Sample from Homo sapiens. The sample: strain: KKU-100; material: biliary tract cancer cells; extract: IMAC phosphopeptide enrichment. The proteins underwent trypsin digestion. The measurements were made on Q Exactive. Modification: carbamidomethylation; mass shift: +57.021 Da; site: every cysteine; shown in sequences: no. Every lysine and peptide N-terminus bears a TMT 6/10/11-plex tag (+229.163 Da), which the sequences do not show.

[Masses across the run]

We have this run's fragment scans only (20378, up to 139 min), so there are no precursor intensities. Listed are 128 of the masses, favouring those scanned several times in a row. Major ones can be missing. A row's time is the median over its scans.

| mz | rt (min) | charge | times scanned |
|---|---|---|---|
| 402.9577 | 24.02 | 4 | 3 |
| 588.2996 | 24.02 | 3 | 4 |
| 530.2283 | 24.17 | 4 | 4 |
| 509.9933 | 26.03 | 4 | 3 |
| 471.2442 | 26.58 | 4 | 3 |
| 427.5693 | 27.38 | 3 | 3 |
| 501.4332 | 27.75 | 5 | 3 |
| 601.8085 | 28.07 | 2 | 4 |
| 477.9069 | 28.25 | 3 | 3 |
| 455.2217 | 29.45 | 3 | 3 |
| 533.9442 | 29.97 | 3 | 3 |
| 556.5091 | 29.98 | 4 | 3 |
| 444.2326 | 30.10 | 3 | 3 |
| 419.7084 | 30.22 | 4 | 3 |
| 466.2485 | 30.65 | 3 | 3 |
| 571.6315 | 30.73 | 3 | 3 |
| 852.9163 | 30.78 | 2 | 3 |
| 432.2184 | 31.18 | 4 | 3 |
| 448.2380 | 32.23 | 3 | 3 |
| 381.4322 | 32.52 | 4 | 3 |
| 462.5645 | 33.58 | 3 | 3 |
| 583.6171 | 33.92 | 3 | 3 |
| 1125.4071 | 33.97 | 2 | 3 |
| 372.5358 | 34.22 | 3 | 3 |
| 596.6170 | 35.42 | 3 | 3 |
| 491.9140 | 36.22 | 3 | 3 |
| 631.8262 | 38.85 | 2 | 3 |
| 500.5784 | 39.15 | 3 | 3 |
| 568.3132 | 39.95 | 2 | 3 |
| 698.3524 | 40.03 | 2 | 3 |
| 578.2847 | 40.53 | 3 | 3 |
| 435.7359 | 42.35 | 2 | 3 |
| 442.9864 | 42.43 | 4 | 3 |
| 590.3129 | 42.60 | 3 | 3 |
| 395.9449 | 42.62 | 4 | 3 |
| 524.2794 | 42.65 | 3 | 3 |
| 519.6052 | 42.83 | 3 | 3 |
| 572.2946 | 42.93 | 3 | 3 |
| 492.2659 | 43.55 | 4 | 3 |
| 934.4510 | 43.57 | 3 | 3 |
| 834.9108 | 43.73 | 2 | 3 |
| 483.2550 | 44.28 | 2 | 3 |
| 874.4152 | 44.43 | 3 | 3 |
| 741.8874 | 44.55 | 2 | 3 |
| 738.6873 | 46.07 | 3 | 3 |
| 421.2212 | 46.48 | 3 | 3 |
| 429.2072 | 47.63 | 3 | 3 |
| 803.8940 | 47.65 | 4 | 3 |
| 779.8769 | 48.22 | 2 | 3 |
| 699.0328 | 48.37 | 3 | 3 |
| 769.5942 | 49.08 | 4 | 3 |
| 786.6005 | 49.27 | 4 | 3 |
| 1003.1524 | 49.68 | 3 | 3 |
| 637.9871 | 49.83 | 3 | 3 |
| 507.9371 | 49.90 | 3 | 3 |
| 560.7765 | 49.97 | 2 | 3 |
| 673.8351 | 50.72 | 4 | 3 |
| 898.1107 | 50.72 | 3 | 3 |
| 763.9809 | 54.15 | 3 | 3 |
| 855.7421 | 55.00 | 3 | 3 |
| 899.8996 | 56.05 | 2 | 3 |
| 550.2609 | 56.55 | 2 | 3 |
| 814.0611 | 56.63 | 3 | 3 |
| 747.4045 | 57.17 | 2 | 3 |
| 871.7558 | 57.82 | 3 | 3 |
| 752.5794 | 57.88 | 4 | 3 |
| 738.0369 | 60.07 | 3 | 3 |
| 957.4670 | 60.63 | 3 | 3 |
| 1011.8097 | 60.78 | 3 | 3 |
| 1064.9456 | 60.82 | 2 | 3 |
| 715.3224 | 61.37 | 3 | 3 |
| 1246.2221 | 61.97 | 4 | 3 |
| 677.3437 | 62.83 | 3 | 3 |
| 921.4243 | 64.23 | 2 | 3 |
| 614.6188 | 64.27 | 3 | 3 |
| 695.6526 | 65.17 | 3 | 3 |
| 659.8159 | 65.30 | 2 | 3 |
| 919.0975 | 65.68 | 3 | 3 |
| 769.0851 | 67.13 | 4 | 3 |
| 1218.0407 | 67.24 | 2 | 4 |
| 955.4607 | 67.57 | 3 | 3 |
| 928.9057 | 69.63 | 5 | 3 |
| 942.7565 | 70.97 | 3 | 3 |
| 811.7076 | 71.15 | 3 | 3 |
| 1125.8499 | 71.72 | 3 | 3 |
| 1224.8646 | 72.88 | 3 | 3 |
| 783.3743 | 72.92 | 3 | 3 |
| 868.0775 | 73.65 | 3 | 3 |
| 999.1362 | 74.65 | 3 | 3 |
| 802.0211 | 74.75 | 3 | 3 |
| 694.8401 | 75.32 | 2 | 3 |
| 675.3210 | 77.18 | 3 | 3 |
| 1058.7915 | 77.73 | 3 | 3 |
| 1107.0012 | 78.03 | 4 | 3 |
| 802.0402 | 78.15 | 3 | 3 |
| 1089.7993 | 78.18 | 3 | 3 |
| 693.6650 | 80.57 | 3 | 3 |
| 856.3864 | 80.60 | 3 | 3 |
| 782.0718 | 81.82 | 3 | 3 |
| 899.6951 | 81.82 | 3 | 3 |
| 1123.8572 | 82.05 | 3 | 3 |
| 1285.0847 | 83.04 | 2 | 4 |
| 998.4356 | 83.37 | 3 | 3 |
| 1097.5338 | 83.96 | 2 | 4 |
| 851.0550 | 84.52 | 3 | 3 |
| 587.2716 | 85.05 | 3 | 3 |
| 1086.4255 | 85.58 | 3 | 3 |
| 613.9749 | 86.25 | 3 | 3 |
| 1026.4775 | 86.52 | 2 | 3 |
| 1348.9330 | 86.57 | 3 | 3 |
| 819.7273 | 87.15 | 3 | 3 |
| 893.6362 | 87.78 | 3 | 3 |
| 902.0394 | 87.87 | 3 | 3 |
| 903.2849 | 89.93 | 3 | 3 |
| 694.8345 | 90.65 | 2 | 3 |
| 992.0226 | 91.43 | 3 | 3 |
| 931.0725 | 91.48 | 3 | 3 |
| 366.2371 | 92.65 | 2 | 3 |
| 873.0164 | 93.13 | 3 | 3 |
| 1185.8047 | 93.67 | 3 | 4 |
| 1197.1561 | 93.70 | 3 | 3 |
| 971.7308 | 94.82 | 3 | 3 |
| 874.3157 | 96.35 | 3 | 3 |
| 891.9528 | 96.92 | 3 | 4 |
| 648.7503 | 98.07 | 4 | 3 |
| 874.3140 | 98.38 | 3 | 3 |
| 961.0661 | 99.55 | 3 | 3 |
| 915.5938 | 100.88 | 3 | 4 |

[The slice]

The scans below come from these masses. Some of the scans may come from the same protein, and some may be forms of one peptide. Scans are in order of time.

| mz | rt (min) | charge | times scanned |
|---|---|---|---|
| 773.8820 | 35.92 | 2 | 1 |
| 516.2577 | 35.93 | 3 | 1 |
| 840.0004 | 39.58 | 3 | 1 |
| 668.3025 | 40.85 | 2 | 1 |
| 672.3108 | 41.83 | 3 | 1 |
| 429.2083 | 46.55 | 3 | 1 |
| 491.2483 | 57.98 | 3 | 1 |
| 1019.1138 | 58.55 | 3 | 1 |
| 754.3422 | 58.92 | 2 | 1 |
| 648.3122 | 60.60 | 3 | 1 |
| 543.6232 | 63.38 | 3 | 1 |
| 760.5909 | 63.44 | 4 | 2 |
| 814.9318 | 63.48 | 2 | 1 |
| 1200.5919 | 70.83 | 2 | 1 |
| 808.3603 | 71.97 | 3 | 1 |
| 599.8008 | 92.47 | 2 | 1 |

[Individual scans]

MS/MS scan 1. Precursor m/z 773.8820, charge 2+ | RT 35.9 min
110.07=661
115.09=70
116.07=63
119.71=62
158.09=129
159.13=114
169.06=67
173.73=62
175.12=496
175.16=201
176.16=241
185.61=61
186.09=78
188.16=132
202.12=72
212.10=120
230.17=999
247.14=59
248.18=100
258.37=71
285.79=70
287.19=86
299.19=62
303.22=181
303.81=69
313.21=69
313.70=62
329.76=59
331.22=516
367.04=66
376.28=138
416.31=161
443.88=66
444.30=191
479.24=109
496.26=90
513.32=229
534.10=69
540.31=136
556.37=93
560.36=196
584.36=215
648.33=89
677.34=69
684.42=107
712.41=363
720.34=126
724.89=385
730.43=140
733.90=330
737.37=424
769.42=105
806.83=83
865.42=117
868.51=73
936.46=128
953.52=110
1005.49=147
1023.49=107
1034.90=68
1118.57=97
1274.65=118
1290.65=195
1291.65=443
Ion assignments: 110.07 = immonium H | 158.09 = y1-NH3 | 175.12 = y1 | 230.17 = tag ion | 303.22 = a1 | 331.22 = b1 | 416.31 = a2 | 444.30 = b2 | 479.24 = y4-NH3 | 496.26 = y4 | 513.32 = b3-H3PO4 | 584.36 = b4-H3PO4 | 712.41 = b5-H3PO4 | 720.34 = y7-NH3 | 724.89 = precursor-H3PO4^2 | 737.37 = y7 | 865.42 = y8 | 936.46 = y9 | 953.52 = b8-H3PO4 | 1005.49 = y10-H3PO4 | 1118.57 = y11-H3PO4
Possible identities: {"TIS(+79.97)AQPSGPSHR": "high, 99%"}
Protein: Membrane-associated phosphatidylinositol transfer protein 2 (PITPNM2, Q9BZ72)

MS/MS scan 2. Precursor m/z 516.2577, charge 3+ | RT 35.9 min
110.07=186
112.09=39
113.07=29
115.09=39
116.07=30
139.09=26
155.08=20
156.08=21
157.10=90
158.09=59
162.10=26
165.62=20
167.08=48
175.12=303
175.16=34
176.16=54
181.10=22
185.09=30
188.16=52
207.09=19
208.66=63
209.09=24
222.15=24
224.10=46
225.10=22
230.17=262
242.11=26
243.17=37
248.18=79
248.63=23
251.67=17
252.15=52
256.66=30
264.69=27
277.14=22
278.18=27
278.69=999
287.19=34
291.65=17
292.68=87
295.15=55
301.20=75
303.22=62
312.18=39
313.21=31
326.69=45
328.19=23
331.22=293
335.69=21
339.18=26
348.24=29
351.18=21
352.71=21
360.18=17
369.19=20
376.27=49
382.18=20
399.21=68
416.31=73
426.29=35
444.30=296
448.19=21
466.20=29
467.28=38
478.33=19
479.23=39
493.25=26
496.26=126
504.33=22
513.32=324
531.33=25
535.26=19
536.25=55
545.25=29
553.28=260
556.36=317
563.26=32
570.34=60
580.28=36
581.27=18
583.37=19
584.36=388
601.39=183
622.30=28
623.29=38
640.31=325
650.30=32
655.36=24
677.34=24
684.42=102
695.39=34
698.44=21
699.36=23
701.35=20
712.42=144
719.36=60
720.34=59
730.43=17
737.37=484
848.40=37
The same neutral mass as scan 1, in a different charge state and at about the same time. The peaks in common include scan 1's b1, b2, y1, y4 and y7.
Ion assignments: 110.07 = immonium H | 112.09 = immonium R-NH3 | 155.08 = int GP | 157.10 = int PS-CO | 158.09 = y1-NH3 | 167.08 = int PS-H2O | 175.12 = y1 | 185.09 = int PS | 207.09 = int SH-H2O | 224.10 = int PSG-H2O | 225.10 = int SH | 230.17 = tag ion | 242.11 = int PSG | 248.63 = y4^2 | 277.14 = y5^2 | 295.15 = y2-NH3 | 303.22 = a1 | 312.18 = y2 | 331.22 = b1 | 360.18 = y7-H2O^2 | 369.19 = y7^2 | 382.18 = y3-NH3 | 399.21 = y3 | 416.31 = a2 | 426.29 = b2-H2O | 444.30 = b2 | 479.23 = y4-NH3 | 496.26 = y4 | 513.32 = b3-H3PO4 | 536.25 = y5-NH3 | 553.28 = y5 | 563.26 = int PSGPSH | 584.36 = b4-H3PO4 | 622.30 = y6-H2O | 623.29 = y6-NH3 | 640.31 = y6 | 712.42 = b5-H3PO4 | 719.36 = y7-H2O | 720.34 = y7-NH3 | 737.37 = y7 | 848.40 = y8-NH3
Possible identities: {"TIS(+79.97)AQPSGPSHR": "high, 99%"}
Protein: Membrane-associated phosphatidylinositol transfer protein 2 (PITPNM2, Q9BZ72)

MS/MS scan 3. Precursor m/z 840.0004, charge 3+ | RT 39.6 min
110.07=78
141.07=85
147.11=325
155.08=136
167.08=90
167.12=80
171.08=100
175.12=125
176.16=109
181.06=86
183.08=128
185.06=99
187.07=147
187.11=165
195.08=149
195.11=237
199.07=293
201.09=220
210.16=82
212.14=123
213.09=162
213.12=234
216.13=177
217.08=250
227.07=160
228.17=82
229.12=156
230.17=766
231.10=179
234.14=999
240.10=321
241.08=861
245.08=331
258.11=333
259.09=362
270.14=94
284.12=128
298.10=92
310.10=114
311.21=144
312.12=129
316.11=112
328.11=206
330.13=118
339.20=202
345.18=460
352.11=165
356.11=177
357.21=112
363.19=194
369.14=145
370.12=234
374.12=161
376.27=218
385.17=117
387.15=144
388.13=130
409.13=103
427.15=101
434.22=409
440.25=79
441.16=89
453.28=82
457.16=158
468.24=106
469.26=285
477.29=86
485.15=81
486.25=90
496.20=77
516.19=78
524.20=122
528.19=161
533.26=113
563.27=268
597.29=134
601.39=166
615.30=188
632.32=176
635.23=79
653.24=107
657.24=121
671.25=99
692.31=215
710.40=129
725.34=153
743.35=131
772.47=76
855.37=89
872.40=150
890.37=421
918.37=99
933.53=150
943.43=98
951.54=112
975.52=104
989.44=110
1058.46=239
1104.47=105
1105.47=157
Ion assignments: -
Possible identities: unknown

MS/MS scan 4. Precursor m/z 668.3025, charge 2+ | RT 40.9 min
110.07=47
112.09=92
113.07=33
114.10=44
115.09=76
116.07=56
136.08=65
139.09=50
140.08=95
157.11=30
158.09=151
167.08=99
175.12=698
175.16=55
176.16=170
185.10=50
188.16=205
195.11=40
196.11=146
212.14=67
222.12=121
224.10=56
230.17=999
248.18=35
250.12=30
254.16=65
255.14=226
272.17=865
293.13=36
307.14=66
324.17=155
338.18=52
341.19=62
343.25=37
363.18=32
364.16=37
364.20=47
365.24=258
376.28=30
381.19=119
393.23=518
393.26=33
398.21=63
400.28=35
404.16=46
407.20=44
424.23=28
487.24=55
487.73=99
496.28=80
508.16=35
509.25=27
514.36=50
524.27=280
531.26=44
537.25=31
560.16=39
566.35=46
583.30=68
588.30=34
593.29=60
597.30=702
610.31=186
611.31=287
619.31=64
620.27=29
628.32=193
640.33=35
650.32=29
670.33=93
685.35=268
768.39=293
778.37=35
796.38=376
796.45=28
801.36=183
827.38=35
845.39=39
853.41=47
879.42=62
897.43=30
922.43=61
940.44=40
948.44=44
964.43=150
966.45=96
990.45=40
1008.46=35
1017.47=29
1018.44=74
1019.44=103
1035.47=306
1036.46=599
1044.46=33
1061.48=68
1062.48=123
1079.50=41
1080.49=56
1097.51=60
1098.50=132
Ion assignments: 112.09 = immonium R-NH3 | 136.08 = immonium Y | 157.11 = y1-H2O | 158.09 = y1-NH3 | 175.12 = y1 | 230.17 = tag ion | 254.16 = y2-H2O | 255.14 = y2-NH3 | 272.17 = y2 | 341.19 = y3-H3PO4 | 365.24 = a1 | 393.23 = b1 | 404.16 = int MSGQ | 496.28 = a2 | 524.27 = b2 | 583.30 = a3 | 593.29 = b3-H2O | 611.31 = b3 | 619.31 = precursor-H3PO4^2 | 650.32 = b4-H2O | 768.39 = a5 | 778.37 = b5-H2O | 796.38 = b5 | 845.39 = y8-H3PO4 | 879.42 = b6-H2O | 897.43 = b6 | 966.45 = b7-H3PO4
Possible identities: {"YMSGQTS(+79.97)PR": "high, 99%"}
Protein: Rab5 GDP/GTP exchange factor (RABGEF1, Q9UJ41)

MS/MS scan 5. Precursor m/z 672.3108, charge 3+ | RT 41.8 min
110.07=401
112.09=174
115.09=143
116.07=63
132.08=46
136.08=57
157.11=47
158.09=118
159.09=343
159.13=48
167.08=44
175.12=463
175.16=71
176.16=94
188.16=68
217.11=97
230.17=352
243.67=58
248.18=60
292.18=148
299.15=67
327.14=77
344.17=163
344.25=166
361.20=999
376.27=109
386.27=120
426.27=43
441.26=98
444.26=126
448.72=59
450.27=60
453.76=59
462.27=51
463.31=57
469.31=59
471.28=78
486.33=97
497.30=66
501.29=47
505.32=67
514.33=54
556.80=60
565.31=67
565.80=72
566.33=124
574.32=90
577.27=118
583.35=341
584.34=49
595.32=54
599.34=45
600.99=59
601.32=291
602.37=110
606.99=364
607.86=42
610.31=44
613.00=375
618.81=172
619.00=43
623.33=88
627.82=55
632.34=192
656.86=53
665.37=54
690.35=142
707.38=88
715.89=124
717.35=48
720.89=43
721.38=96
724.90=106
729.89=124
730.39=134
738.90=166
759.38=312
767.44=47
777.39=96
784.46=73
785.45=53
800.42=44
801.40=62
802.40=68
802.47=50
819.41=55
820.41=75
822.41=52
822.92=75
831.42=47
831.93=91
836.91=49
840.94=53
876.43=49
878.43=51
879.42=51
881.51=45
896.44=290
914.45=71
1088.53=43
Ion assignments: 110.07 = immonium H | 112.09 = immonium R-NH3 | 157.11 = y1-H2O | 158.09 = y1-NH3 | 159.09 = immonium W | 175.12 = y1 | 230.17 = tag ion | 292.18 = b4-H3PO4^2 | 344.17 = y2-NH3 | 361.20 = y2 | 386.27 = b1 | 426.27 = b2-NH3 | 448.72 = y7-H3PO4^2 | 462.27 = b7-H3PO4^2 | 486.33 = a3 | 497.30 = b3-NH3 | 514.33 = b3 | 577.27 = y4 | 583.35 = b4-H3PO4 | 618.81 = y10-H3PO4^2 | 690.35 = y5 | 759.38 = y6-H3PO4 | 767.44 = b6-H3PO4 | 896.44 = y7-H3PO4
Possible identities: {"RGAS(+79.97)PSRHS(+79.97)ISEWR": "fairly high, 90%"}
Protein: Membrane-associated phosphatidylinositol transfer protein 2 (PITPNM2, Q9BZ72)

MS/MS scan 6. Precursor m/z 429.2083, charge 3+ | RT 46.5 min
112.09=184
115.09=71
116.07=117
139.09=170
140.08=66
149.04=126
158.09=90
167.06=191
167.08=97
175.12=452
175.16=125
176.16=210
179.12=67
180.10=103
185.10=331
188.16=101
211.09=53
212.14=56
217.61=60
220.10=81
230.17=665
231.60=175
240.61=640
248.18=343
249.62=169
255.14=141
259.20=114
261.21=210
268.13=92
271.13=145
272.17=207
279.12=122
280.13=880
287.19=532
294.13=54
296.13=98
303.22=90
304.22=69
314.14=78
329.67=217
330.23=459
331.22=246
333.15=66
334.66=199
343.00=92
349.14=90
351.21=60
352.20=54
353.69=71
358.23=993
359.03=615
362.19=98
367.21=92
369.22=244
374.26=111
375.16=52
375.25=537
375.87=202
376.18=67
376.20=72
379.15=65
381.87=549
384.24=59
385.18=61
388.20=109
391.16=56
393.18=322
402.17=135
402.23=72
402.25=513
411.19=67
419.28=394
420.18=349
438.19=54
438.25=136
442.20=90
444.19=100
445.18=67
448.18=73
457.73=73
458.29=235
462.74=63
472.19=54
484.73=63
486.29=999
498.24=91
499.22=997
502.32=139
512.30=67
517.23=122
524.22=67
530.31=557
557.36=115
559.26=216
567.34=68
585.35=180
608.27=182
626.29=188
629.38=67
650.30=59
Ion assignments: 112.09 = immonium R-NH3 | 158.09 = y1-NH3 | 175.12 = y1 | 230.17 = tag ion | 303.22 = a1 | 331.22 = b1 | 376.18 = b4-H2O^2 | 385.18 = b4^2 | 402.25 = y3 | 499.22 = b6^2
Possible identities: {"TS(+79.97)DRDLNR": "low, 55%", "T(+79.97)SDRDLNR": "very low, 35%"}
The site of the modification is ambiguous.
Protein: Cyclic nucleotide-gated channel alpha-3 (CNGA3, Q16281)

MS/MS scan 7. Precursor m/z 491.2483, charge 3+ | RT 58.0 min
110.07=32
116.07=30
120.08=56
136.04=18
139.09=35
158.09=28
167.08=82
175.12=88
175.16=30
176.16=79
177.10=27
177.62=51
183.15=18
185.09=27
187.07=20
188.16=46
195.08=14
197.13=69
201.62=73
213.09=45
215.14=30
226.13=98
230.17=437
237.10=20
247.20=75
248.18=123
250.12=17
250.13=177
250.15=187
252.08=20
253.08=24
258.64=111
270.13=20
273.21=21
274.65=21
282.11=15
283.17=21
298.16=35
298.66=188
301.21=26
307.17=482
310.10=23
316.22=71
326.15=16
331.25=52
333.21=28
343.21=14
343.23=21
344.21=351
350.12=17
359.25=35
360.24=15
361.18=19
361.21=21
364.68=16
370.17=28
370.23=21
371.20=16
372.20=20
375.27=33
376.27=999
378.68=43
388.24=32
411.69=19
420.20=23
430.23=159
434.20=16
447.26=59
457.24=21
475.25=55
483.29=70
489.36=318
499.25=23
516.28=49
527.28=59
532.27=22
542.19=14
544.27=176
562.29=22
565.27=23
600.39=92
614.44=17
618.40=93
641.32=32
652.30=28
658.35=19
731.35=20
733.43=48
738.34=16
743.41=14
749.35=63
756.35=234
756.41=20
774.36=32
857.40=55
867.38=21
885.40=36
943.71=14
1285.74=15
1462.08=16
Ion assignments: 230.17 = tag ion | 316.22 = a1 | 344.21 = b1 | 359.25 = y1-NH3 | 376.27 = y1 | 447.26 = a2 | 457.24 = b2-H2O | 475.25 = b2 | 489.36 = y2 | 544.27 = b3-H3PO4 | 600.39 = y3-H2O | 618.40 = y3 | 641.32 = b4-H3PO4 | 733.43 = y4 | 756.35 = b5-H3PO4 | 885.40 = b6-H3PO4
Possible identities: {"NMS(+79.97)PDEIK": "high, 99%"}
Protein: SAP30-binding protein (SAP30BP, Q9UHR5)

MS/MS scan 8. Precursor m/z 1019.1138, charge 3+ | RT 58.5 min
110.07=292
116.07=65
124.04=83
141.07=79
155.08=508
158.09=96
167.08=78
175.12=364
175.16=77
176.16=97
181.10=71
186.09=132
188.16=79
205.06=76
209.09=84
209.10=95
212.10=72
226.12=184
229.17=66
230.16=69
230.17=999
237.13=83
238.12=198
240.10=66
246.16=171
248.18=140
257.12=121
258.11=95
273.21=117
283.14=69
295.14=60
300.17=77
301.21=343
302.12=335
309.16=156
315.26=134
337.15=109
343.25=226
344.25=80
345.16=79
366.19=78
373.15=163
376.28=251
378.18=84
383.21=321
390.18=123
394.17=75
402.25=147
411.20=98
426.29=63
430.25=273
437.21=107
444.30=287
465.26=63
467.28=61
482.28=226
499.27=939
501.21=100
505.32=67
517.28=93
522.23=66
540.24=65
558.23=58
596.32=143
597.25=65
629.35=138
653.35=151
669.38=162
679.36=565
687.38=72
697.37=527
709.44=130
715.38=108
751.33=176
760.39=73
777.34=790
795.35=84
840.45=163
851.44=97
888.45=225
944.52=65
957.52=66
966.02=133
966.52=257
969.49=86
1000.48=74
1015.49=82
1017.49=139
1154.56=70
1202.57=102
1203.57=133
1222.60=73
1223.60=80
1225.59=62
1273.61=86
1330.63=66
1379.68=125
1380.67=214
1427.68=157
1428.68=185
Ion assignments: 110.07 = immonium H | 158.09 = y1-NH3 | 175.12 = y1 | 186.09 = int GAG | 226.12 = int PGA | 230.17 = tag ion | 240.10 = int EGA-H2O | 246.16 = y2 | 257.12 = int AQG | 258.11 = int EGA | 273.21 = a1 | 283.14 = int PGAG | 301.21 = b1 | 302.12 = int PGM(+15.99) | 366.19 = y3-NH3 | 373.15 = int PGM(+15.99)A | 383.21 = y3 | 402.25 = a2 | 411.20 = int PGAGQ | 430.25 = b2 | 465.26 = y4-NH3 | 482.28 = y4 | 499.27 = b3-H3PO4 | 501.21 = int PGM(+15.99)AQ | 540.24 = int PGAGQE | 558.23 = int PGM(+15.99)AQG | 596.32 = b4-H3PO4 | 597.25 = b3 | 629.35 = y5 | 697.37 = b5-H3PO4 | 760.39 = y6 | 777.34 = b5-H2O | 795.35 = b5 | 851.44 = b7-H3PO4 | 888.45 = y8 | 1017.49 = y9 | 1202.57 = y11 | 1203.57 = y11+i | 1273.61 = y12 | 1330.63 = y13 | 1427.68 = y14 | 1428.68 = y14+i
Possible identities: {"AES(+79.97)PTPGM(+15.99)AQGM(+15.99)EPGAGQEGAMFVHAR": "high, 98%"}
Protein: Vacuolar fusion protein MON1 homolog A (MON1A, Q86VX9)

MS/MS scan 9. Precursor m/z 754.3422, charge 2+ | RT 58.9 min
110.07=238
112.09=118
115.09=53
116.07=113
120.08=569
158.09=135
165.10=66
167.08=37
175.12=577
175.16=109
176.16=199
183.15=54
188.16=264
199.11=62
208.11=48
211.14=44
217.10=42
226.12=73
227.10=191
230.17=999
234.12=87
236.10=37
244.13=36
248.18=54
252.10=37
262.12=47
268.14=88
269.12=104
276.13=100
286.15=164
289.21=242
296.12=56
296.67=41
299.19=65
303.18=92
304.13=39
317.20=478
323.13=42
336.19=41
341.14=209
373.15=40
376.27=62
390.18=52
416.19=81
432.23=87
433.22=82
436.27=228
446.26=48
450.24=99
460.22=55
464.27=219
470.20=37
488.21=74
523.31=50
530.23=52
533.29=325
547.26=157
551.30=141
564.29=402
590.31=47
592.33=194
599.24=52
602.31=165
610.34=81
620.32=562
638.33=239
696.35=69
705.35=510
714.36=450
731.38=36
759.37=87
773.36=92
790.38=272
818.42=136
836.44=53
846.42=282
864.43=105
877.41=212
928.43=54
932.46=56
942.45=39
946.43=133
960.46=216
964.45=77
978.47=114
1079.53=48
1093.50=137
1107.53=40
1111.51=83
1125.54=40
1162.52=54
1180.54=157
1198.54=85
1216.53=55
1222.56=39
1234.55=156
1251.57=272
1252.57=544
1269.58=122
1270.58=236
Ion assignments: 112.09 = immonium R-NH3 | 120.08 = immonium F | 158.09 = y1-NH3 | 175.12 = y1 | 199.11 = int PE-CO | 227.10 = int PE | 230.17 = tag ion | 234.12 = int NF-CO | 262.12 = int NF | 276.13 = int FQ | 286.15 = y2-NH3 | 289.21 = a1 | 303.18 = y2 | 317.20 = b1 | 323.13 = int PEN-H2O | 341.14 = int PEN | 390.18 = int NFQ | 433.22 = y3-NH3 | 436.27 = a2 | 446.26 = b2-H2O | 450.24 = y3 | 464.27 = b2 | 488.21 = int PENF | 523.31 = a3 | 533.29 = b3-H2O | 547.26 = y4-NH3 | 551.30 = b3 | 564.29 = y4 | 620.32 = b4-H3PO4 | 705.35 = precursor-H3PO4^2 | 773.36 = y6-NH3 | 790.38 = y6 | 846.42 = b6-H3PO4 | 946.43 = y8-H3PO4 | 960.46 = b7-H3PO4 | 1093.50 = y9-H3PO4 | 1107.53 = b8-H3PO4
Possible identities: {"SFSS(+79.97)PENFQR": "low, 55%", "SFS(+79.97)SPENFQR": "low, 45%"}
The site of the modification is ambiguous.
Protein: RNA-binding protein 7 (RBM7, Q9Y580)

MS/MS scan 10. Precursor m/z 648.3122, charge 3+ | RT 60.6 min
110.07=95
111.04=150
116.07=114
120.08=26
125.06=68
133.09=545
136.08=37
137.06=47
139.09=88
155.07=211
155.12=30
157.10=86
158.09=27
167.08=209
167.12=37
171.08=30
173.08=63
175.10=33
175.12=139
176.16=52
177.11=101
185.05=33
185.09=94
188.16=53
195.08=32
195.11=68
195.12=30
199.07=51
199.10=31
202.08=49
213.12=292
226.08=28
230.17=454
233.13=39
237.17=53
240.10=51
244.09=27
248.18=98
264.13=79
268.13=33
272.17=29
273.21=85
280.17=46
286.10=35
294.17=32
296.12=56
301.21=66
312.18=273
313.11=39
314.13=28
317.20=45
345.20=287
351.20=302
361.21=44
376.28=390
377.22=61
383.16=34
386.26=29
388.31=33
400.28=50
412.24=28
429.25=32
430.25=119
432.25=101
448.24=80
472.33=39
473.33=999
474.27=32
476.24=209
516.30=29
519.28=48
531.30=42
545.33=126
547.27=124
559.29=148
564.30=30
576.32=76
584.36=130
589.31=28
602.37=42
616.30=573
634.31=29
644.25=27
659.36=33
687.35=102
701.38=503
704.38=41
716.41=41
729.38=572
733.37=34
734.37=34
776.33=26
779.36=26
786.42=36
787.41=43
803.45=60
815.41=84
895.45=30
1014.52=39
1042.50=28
Ion assignments: 230.17 = tag ion | 237.17 = y2^2 | 296.12 = int PSE-H2O | 314.13 = int PSE | 317.20 = a1 | 345.20 = b1 | 376.28 = y1 | 448.24 = a2 | 473.33 = y2 | 476.24 = b2 | 519.28 = a3 | 547.27 = b3 | 584.36 = y3-H2O | 602.37 = y3 | 616.30 = b4-H3PO4 | 644.25 = int PSESNE | 716.41 = y4 | 729.38 = b5-H3PO4 | 786.42 = y5-NH3 | 803.45 = y5 | 1042.50 = b8-H3PO4
Possible identities: {"DMAS(+79.97)LPSESNEPK": "medium, 75%", "DMASLPS(+79.97)ESNEPK": "very low, 25%"}
The site of the modification is ambiguous.
Protein: SEC23-interacting protein (SEC23IP, Q9Y6Y8)

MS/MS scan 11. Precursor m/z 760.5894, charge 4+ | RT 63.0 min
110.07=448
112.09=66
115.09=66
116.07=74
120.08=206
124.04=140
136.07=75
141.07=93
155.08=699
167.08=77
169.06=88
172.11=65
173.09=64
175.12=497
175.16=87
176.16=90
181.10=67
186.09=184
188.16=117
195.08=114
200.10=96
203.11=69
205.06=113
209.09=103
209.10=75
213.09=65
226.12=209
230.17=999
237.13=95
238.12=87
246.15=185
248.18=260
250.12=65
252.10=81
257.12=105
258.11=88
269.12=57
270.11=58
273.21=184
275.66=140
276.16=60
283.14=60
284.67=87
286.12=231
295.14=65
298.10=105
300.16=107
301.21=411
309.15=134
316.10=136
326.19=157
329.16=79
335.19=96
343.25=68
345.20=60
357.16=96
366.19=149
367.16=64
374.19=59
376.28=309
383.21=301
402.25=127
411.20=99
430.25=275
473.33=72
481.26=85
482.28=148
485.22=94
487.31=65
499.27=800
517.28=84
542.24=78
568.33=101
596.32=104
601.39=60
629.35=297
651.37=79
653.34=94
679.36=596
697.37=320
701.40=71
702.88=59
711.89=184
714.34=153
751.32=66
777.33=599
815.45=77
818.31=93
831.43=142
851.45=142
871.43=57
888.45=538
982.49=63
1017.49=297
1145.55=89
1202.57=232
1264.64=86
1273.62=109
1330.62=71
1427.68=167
Ion assignments: 110.07 = immonium H | 112.09 = immonium R-NH3 | 120.08 = immonium F | 155.08 = int PG | 172.11 = int AQ-CO | 175.12 = y1 | 186.09 = int QG | 200.10 = int AQ | 205.06 = int GM(+15.99) | 209.10 = int HA | 226.12 = int PGA | 230.17 = tag ion | 237.13 = int VH | 246.15 = y2 | 257.12 = int AQG | 258.11 = int QE | 273.21 = a1 | 283.14 = int PGAG | 286.12 = int PGM | 301.21 = b1 | 357.16 = int PGMA | 366.19 = y3-NH3 | 383.21 = y3 | 402.25 = a2 | 411.20 = int PGAGQ | 430.25 = b2 | 482.28 = y4 | 485.22 = int PGMAQ | 499.27 = b3-H2O | 517.28 = b3 | 542.24 = int PGMAQG | 596.32 = b4-H2O | 629.35 = y5 | 697.37 = b5-H3PO4 | 714.34 = y14^2 | 777.33 = b5-H2O | 831.43 = y7 | 851.45 = b7-H3PO4 | 871.43 = y8-NH3 | 888.45 = y8 | 982.49 = b8-H3PO4 | 1017.49 = y9 | 1145.55 = y10 | 1202.57 = y11 | 1273.62 = y12 | 1427.68 = y14
Possible identities: {"AESPT(+79.97)PGMAQGM(+15.99)EPGAGQEGAMFVHAR": "low, 45%", "AES(+79.97)PTPGM(+15.99)AQGMEPGAGQEGAMFVHAR": "low, 45%", "AESPT(+79.97)PGM(+15.99)AQGMEPGAGQEGAMFVHAR": "very low, 10%"}
The site of the modification is ambiguous.
Protein: Vacuolar fusion protein MON1 homolog A (MON1A, Q86VX9)

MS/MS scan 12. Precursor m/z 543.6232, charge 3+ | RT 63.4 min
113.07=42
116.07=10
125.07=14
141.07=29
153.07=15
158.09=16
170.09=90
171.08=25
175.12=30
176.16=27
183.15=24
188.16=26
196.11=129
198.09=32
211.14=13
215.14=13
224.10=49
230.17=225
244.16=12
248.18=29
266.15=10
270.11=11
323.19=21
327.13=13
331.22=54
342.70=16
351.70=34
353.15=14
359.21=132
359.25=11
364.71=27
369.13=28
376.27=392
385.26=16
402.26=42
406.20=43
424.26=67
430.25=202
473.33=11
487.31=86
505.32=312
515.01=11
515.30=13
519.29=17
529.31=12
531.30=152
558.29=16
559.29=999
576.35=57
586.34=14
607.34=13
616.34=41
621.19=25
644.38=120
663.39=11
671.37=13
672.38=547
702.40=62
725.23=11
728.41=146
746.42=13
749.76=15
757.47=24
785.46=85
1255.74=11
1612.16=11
Ion assignments: 230.17 = tag ion | 244.16 = y2-H2O^2 | 323.19 = y4-H2O^2 | 331.22 = a1 | 359.21 = b1 | 359.25 = y1-NH3 | 376.27 = y1 | 402.26 = a2 | 430.25 = b2 | 487.31 = y2-H2O | 505.32 = y2 | 531.30 = a3 | 559.29 = b3 | 576.35 = y3 | 644.38 = a4 | 672.38 = b4 | 746.42 = y5-H3PO4 | 757.47 = a5 | 785.46 = b5
Possible identities: {"EAELLT(+79.97)SAEK": "low, 55%", "EAELLTS(+79.97)AEK": "low, 40%"}
The site of the modification is ambiguous.
Protein: Mitotic checkpoint serine/threonine-protein kinase BUB1 beta (BUB1B, O60566)

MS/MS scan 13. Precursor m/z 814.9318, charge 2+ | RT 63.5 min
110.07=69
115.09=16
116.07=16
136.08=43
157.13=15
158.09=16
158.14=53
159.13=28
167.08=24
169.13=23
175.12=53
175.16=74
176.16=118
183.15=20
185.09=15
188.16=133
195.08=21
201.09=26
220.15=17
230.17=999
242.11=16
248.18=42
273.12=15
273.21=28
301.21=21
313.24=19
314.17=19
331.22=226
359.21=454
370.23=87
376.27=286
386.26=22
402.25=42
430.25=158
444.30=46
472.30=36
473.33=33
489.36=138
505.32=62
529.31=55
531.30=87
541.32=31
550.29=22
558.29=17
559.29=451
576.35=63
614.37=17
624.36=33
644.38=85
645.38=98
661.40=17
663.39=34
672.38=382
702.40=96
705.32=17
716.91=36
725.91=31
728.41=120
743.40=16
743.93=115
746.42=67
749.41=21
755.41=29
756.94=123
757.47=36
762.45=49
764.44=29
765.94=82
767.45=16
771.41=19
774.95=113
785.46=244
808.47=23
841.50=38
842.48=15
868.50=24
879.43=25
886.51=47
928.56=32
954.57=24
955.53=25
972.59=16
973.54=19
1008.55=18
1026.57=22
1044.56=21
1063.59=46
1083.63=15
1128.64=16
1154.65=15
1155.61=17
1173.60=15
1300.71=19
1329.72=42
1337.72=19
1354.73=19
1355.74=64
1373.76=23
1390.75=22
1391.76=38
Ion assignments: 201.09 = int AE | 230.17 = tag ion | 314.17 = int AEL | 331.22 = a1 | 359.21 = b1 | 376.27 = y1 | 402.25 = a2 | 430.25 = b2 | 505.32 = y2 | 531.30 = a3 | 559.29 = b3 | 576.35 = y3 | 644.38 = a4 | 645.38 = y4-H3PO4 | 672.38 = b4 | 746.42 = y5-H3PO4 | 757.47 = a5 | 765.94 = precursor-H3PO4^2 | 767.45 = b5-H2O | 785.46 = b5 | 868.50 = b6-H2O | 886.51 = b6 | 955.53 = b7-H3PO4 | 972.59 = y7-H3PO4 | 1026.57 = b8-H3PO4 | 1155.61 = b9-H3PO4
Possible identities: {"EAELLTS(+79.97)AEK": "fairly high, 85%", "EAELLT(+79.97)SAEK": "very low, 10%"}
The site of the modification is ambiguous.
Protein: Mitotic checkpoint serine/threonine-protein kinase BUB1 beta (BUB1B, O60566)

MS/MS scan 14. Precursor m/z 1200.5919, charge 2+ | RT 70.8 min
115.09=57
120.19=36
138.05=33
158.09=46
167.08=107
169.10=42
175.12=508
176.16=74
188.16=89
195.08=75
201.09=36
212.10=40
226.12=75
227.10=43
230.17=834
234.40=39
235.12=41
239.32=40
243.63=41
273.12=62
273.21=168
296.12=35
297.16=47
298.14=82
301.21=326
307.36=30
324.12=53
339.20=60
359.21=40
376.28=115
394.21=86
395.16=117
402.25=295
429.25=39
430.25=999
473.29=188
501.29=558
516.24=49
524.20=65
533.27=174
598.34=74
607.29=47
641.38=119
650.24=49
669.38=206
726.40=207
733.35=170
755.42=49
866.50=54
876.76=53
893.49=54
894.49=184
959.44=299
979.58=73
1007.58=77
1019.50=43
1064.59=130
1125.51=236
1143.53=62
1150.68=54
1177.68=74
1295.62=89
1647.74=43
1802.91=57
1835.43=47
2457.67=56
Ion assignments: 158.09 = y1-NH3 | 169.10 = int AP | 175.12 = y1 | 201.09 = int EA | 226.12 = int PAG | 227.10 = int PE | 230.17 = tag ion | 273.12 = y2-NH3 | 273.21 = a1 | 297.16 = int APAG | 298.14 = int EAP | 301.21 = b1 | 339.20 = int GPAL | 394.21 = int PAGPA | 402.25 = a2 | 430.25 = b2 | 473.29 = a3 | 501.29 = b3 | 516.24 = y5-NH3 | 533.27 = y5 | 598.34 = b4 | 641.38 = a5 | 669.38 = b5 | 726.40 = b6 | 733.35 = y7 | 866.50 = a8 | 894.49 = b8 | 959.44 = y9 | 979.58 = a9 | 1007.58 = b9 | 1064.59 = b10 | 1125.51 = y11-H3PO4 | 1177.68 = b11 | 1295.62 = y13-H3PO4
Possible identities: {"AEAPAGPALGLPS(+79.97)PEAESGVDR": "high, 99%"}
Protein: Nuclear cap-binding protein subunit 3 (NCBP3, Q53F19)

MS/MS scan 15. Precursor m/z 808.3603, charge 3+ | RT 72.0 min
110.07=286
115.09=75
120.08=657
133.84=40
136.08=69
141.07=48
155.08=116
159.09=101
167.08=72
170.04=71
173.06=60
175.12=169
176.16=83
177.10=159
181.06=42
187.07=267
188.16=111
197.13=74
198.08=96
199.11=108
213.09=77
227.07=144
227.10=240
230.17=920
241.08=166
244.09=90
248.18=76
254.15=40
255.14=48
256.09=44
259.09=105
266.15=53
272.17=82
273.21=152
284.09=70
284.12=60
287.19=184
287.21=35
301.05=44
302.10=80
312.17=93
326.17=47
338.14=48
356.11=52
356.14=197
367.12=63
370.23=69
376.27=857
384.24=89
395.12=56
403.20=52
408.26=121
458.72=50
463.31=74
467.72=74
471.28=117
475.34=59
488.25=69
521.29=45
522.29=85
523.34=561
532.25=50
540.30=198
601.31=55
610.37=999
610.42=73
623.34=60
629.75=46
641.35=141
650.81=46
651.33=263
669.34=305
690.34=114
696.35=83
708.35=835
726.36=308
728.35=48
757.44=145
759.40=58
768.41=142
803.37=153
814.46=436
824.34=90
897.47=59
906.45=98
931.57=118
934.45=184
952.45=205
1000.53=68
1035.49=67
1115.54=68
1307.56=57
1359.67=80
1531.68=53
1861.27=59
Ion assignments: 120.08 = immonium F | 230.17 = tag ion | 244.09 = int GEG | 284.09 = int EDG-H2O | 284.12 = int EGP | 287.19 = b1 | 302.10 = int EDG | 338.14 = int PEE-H2O | 356.14 = int PEE | 376.27 = y1 | 384.24 = b2 | 471.28 = b3 | 523.34 = y2 | 540.30 = b4-H3PO4 | 610.37 = y3 | 669.34 = b5-H3PO4 | 726.36 = b6-H3PO4 | 757.44 = y4 | 814.46 = y5 | 824.34 = b6 | 952.45 = b8-H3PO4 | 1000.53 = y7 | 1115.54 = y8
Possible identities: {"GPSS(+79.97)EGPEEEDGEGFSFK": "fairly high, 95%"}
Protein: Matrix-remodeling-associated protein 7 (MXRA7, P84157)

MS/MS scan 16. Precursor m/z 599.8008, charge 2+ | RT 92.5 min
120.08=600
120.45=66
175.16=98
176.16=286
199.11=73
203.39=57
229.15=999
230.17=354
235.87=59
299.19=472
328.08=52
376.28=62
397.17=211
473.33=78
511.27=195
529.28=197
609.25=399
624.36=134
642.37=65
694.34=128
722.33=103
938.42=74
Ion assignments: 120.08 = immonium F | 199.11 = int TP | 229.15 = y2 | 230.17 = tag ion | 397.17 = b1 | 511.27 = b3-H3PO4 | 609.25 = b3 | 624.36 = b4-H3PO4 | 694.34 = a4 | 722.33 = b4
Possible identities: {"S(+79.97)PDLFTPL": "high, 99%"}
Protein: Pleckstrin homology domain-containing family A member 4 (PLEKHA4, Q9H4M7)

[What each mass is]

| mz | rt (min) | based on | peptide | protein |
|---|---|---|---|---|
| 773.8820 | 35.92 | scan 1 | TIS(+79.97)AQPSGPSHR | PITPNM2 |
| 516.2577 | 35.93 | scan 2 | TIS(+79.97)AQPSGPSHR | PITPNM2 |
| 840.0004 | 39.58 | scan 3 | not assigned | - |
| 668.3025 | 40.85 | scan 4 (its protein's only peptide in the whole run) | YMSGQTS(+79.97)PR | RABGEF1 (rests on one peptide) |
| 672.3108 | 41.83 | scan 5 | RGAS(+79.97)PSRHS(+79.97)ISEWR | PITPNM2 |
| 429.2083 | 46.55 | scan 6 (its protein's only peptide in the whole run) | TS(+79.97)DRDLNR (site uncertain) | CNGA3 (rests on one peptide) |
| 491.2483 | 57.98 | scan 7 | NMS(+79.97)PDEIK | SAP30BP |
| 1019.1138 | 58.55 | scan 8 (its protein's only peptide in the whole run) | AES(+79.97)PTPGM(+15.99)AQGM(+15.99)EPGAGQEGAMFVHAR | MON1A (rests on one peptide) |
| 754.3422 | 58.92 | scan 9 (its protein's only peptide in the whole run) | SFSS(+79.97)PENFQR (site uncertain) | RBM7 (rests on one peptide) |
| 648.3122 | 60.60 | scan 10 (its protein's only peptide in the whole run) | DMAS(+79.97)LPSESNEPK (site uncertain) | SEC23IP (rests on one peptide) |
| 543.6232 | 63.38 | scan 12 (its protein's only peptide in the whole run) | EAELLT(+79.97)SAEK (site uncertain) | BUB1B (rests on one peptide) |
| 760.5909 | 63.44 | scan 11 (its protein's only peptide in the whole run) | AESPT(+79.97)PGMAQGM(+15.99)EPGAGQEGAMFVHAR (site uncertain) | MON1A (rests on one peptide) |
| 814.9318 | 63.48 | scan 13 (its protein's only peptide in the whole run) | EAELLTS(+79.97)AEK (site uncertain) | BUB1B (rests on one peptide) |
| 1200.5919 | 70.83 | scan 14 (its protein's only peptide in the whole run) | AEAPAGPALGLPS(+79.97)PEAESGVDR | NCBP3 (rests on one peptide) |
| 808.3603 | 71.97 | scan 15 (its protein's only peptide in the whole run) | GPSS(+79.97)EGPEEEDGEGFSFK | MXRA7 (rests on one peptide) |
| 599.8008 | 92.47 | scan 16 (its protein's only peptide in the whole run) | S(+79.97)PDLFTPL | PLEKHA4 (rests on one peptide) |

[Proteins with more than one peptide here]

- Scans 1, 2 and 5: 2 peptides of Membrane-associated phosphatidylinositol transfer protein 2 (PITPNM2, Q9BZ72). These scans cover residues 316-329 and 1296-1307 of its 1349 residues.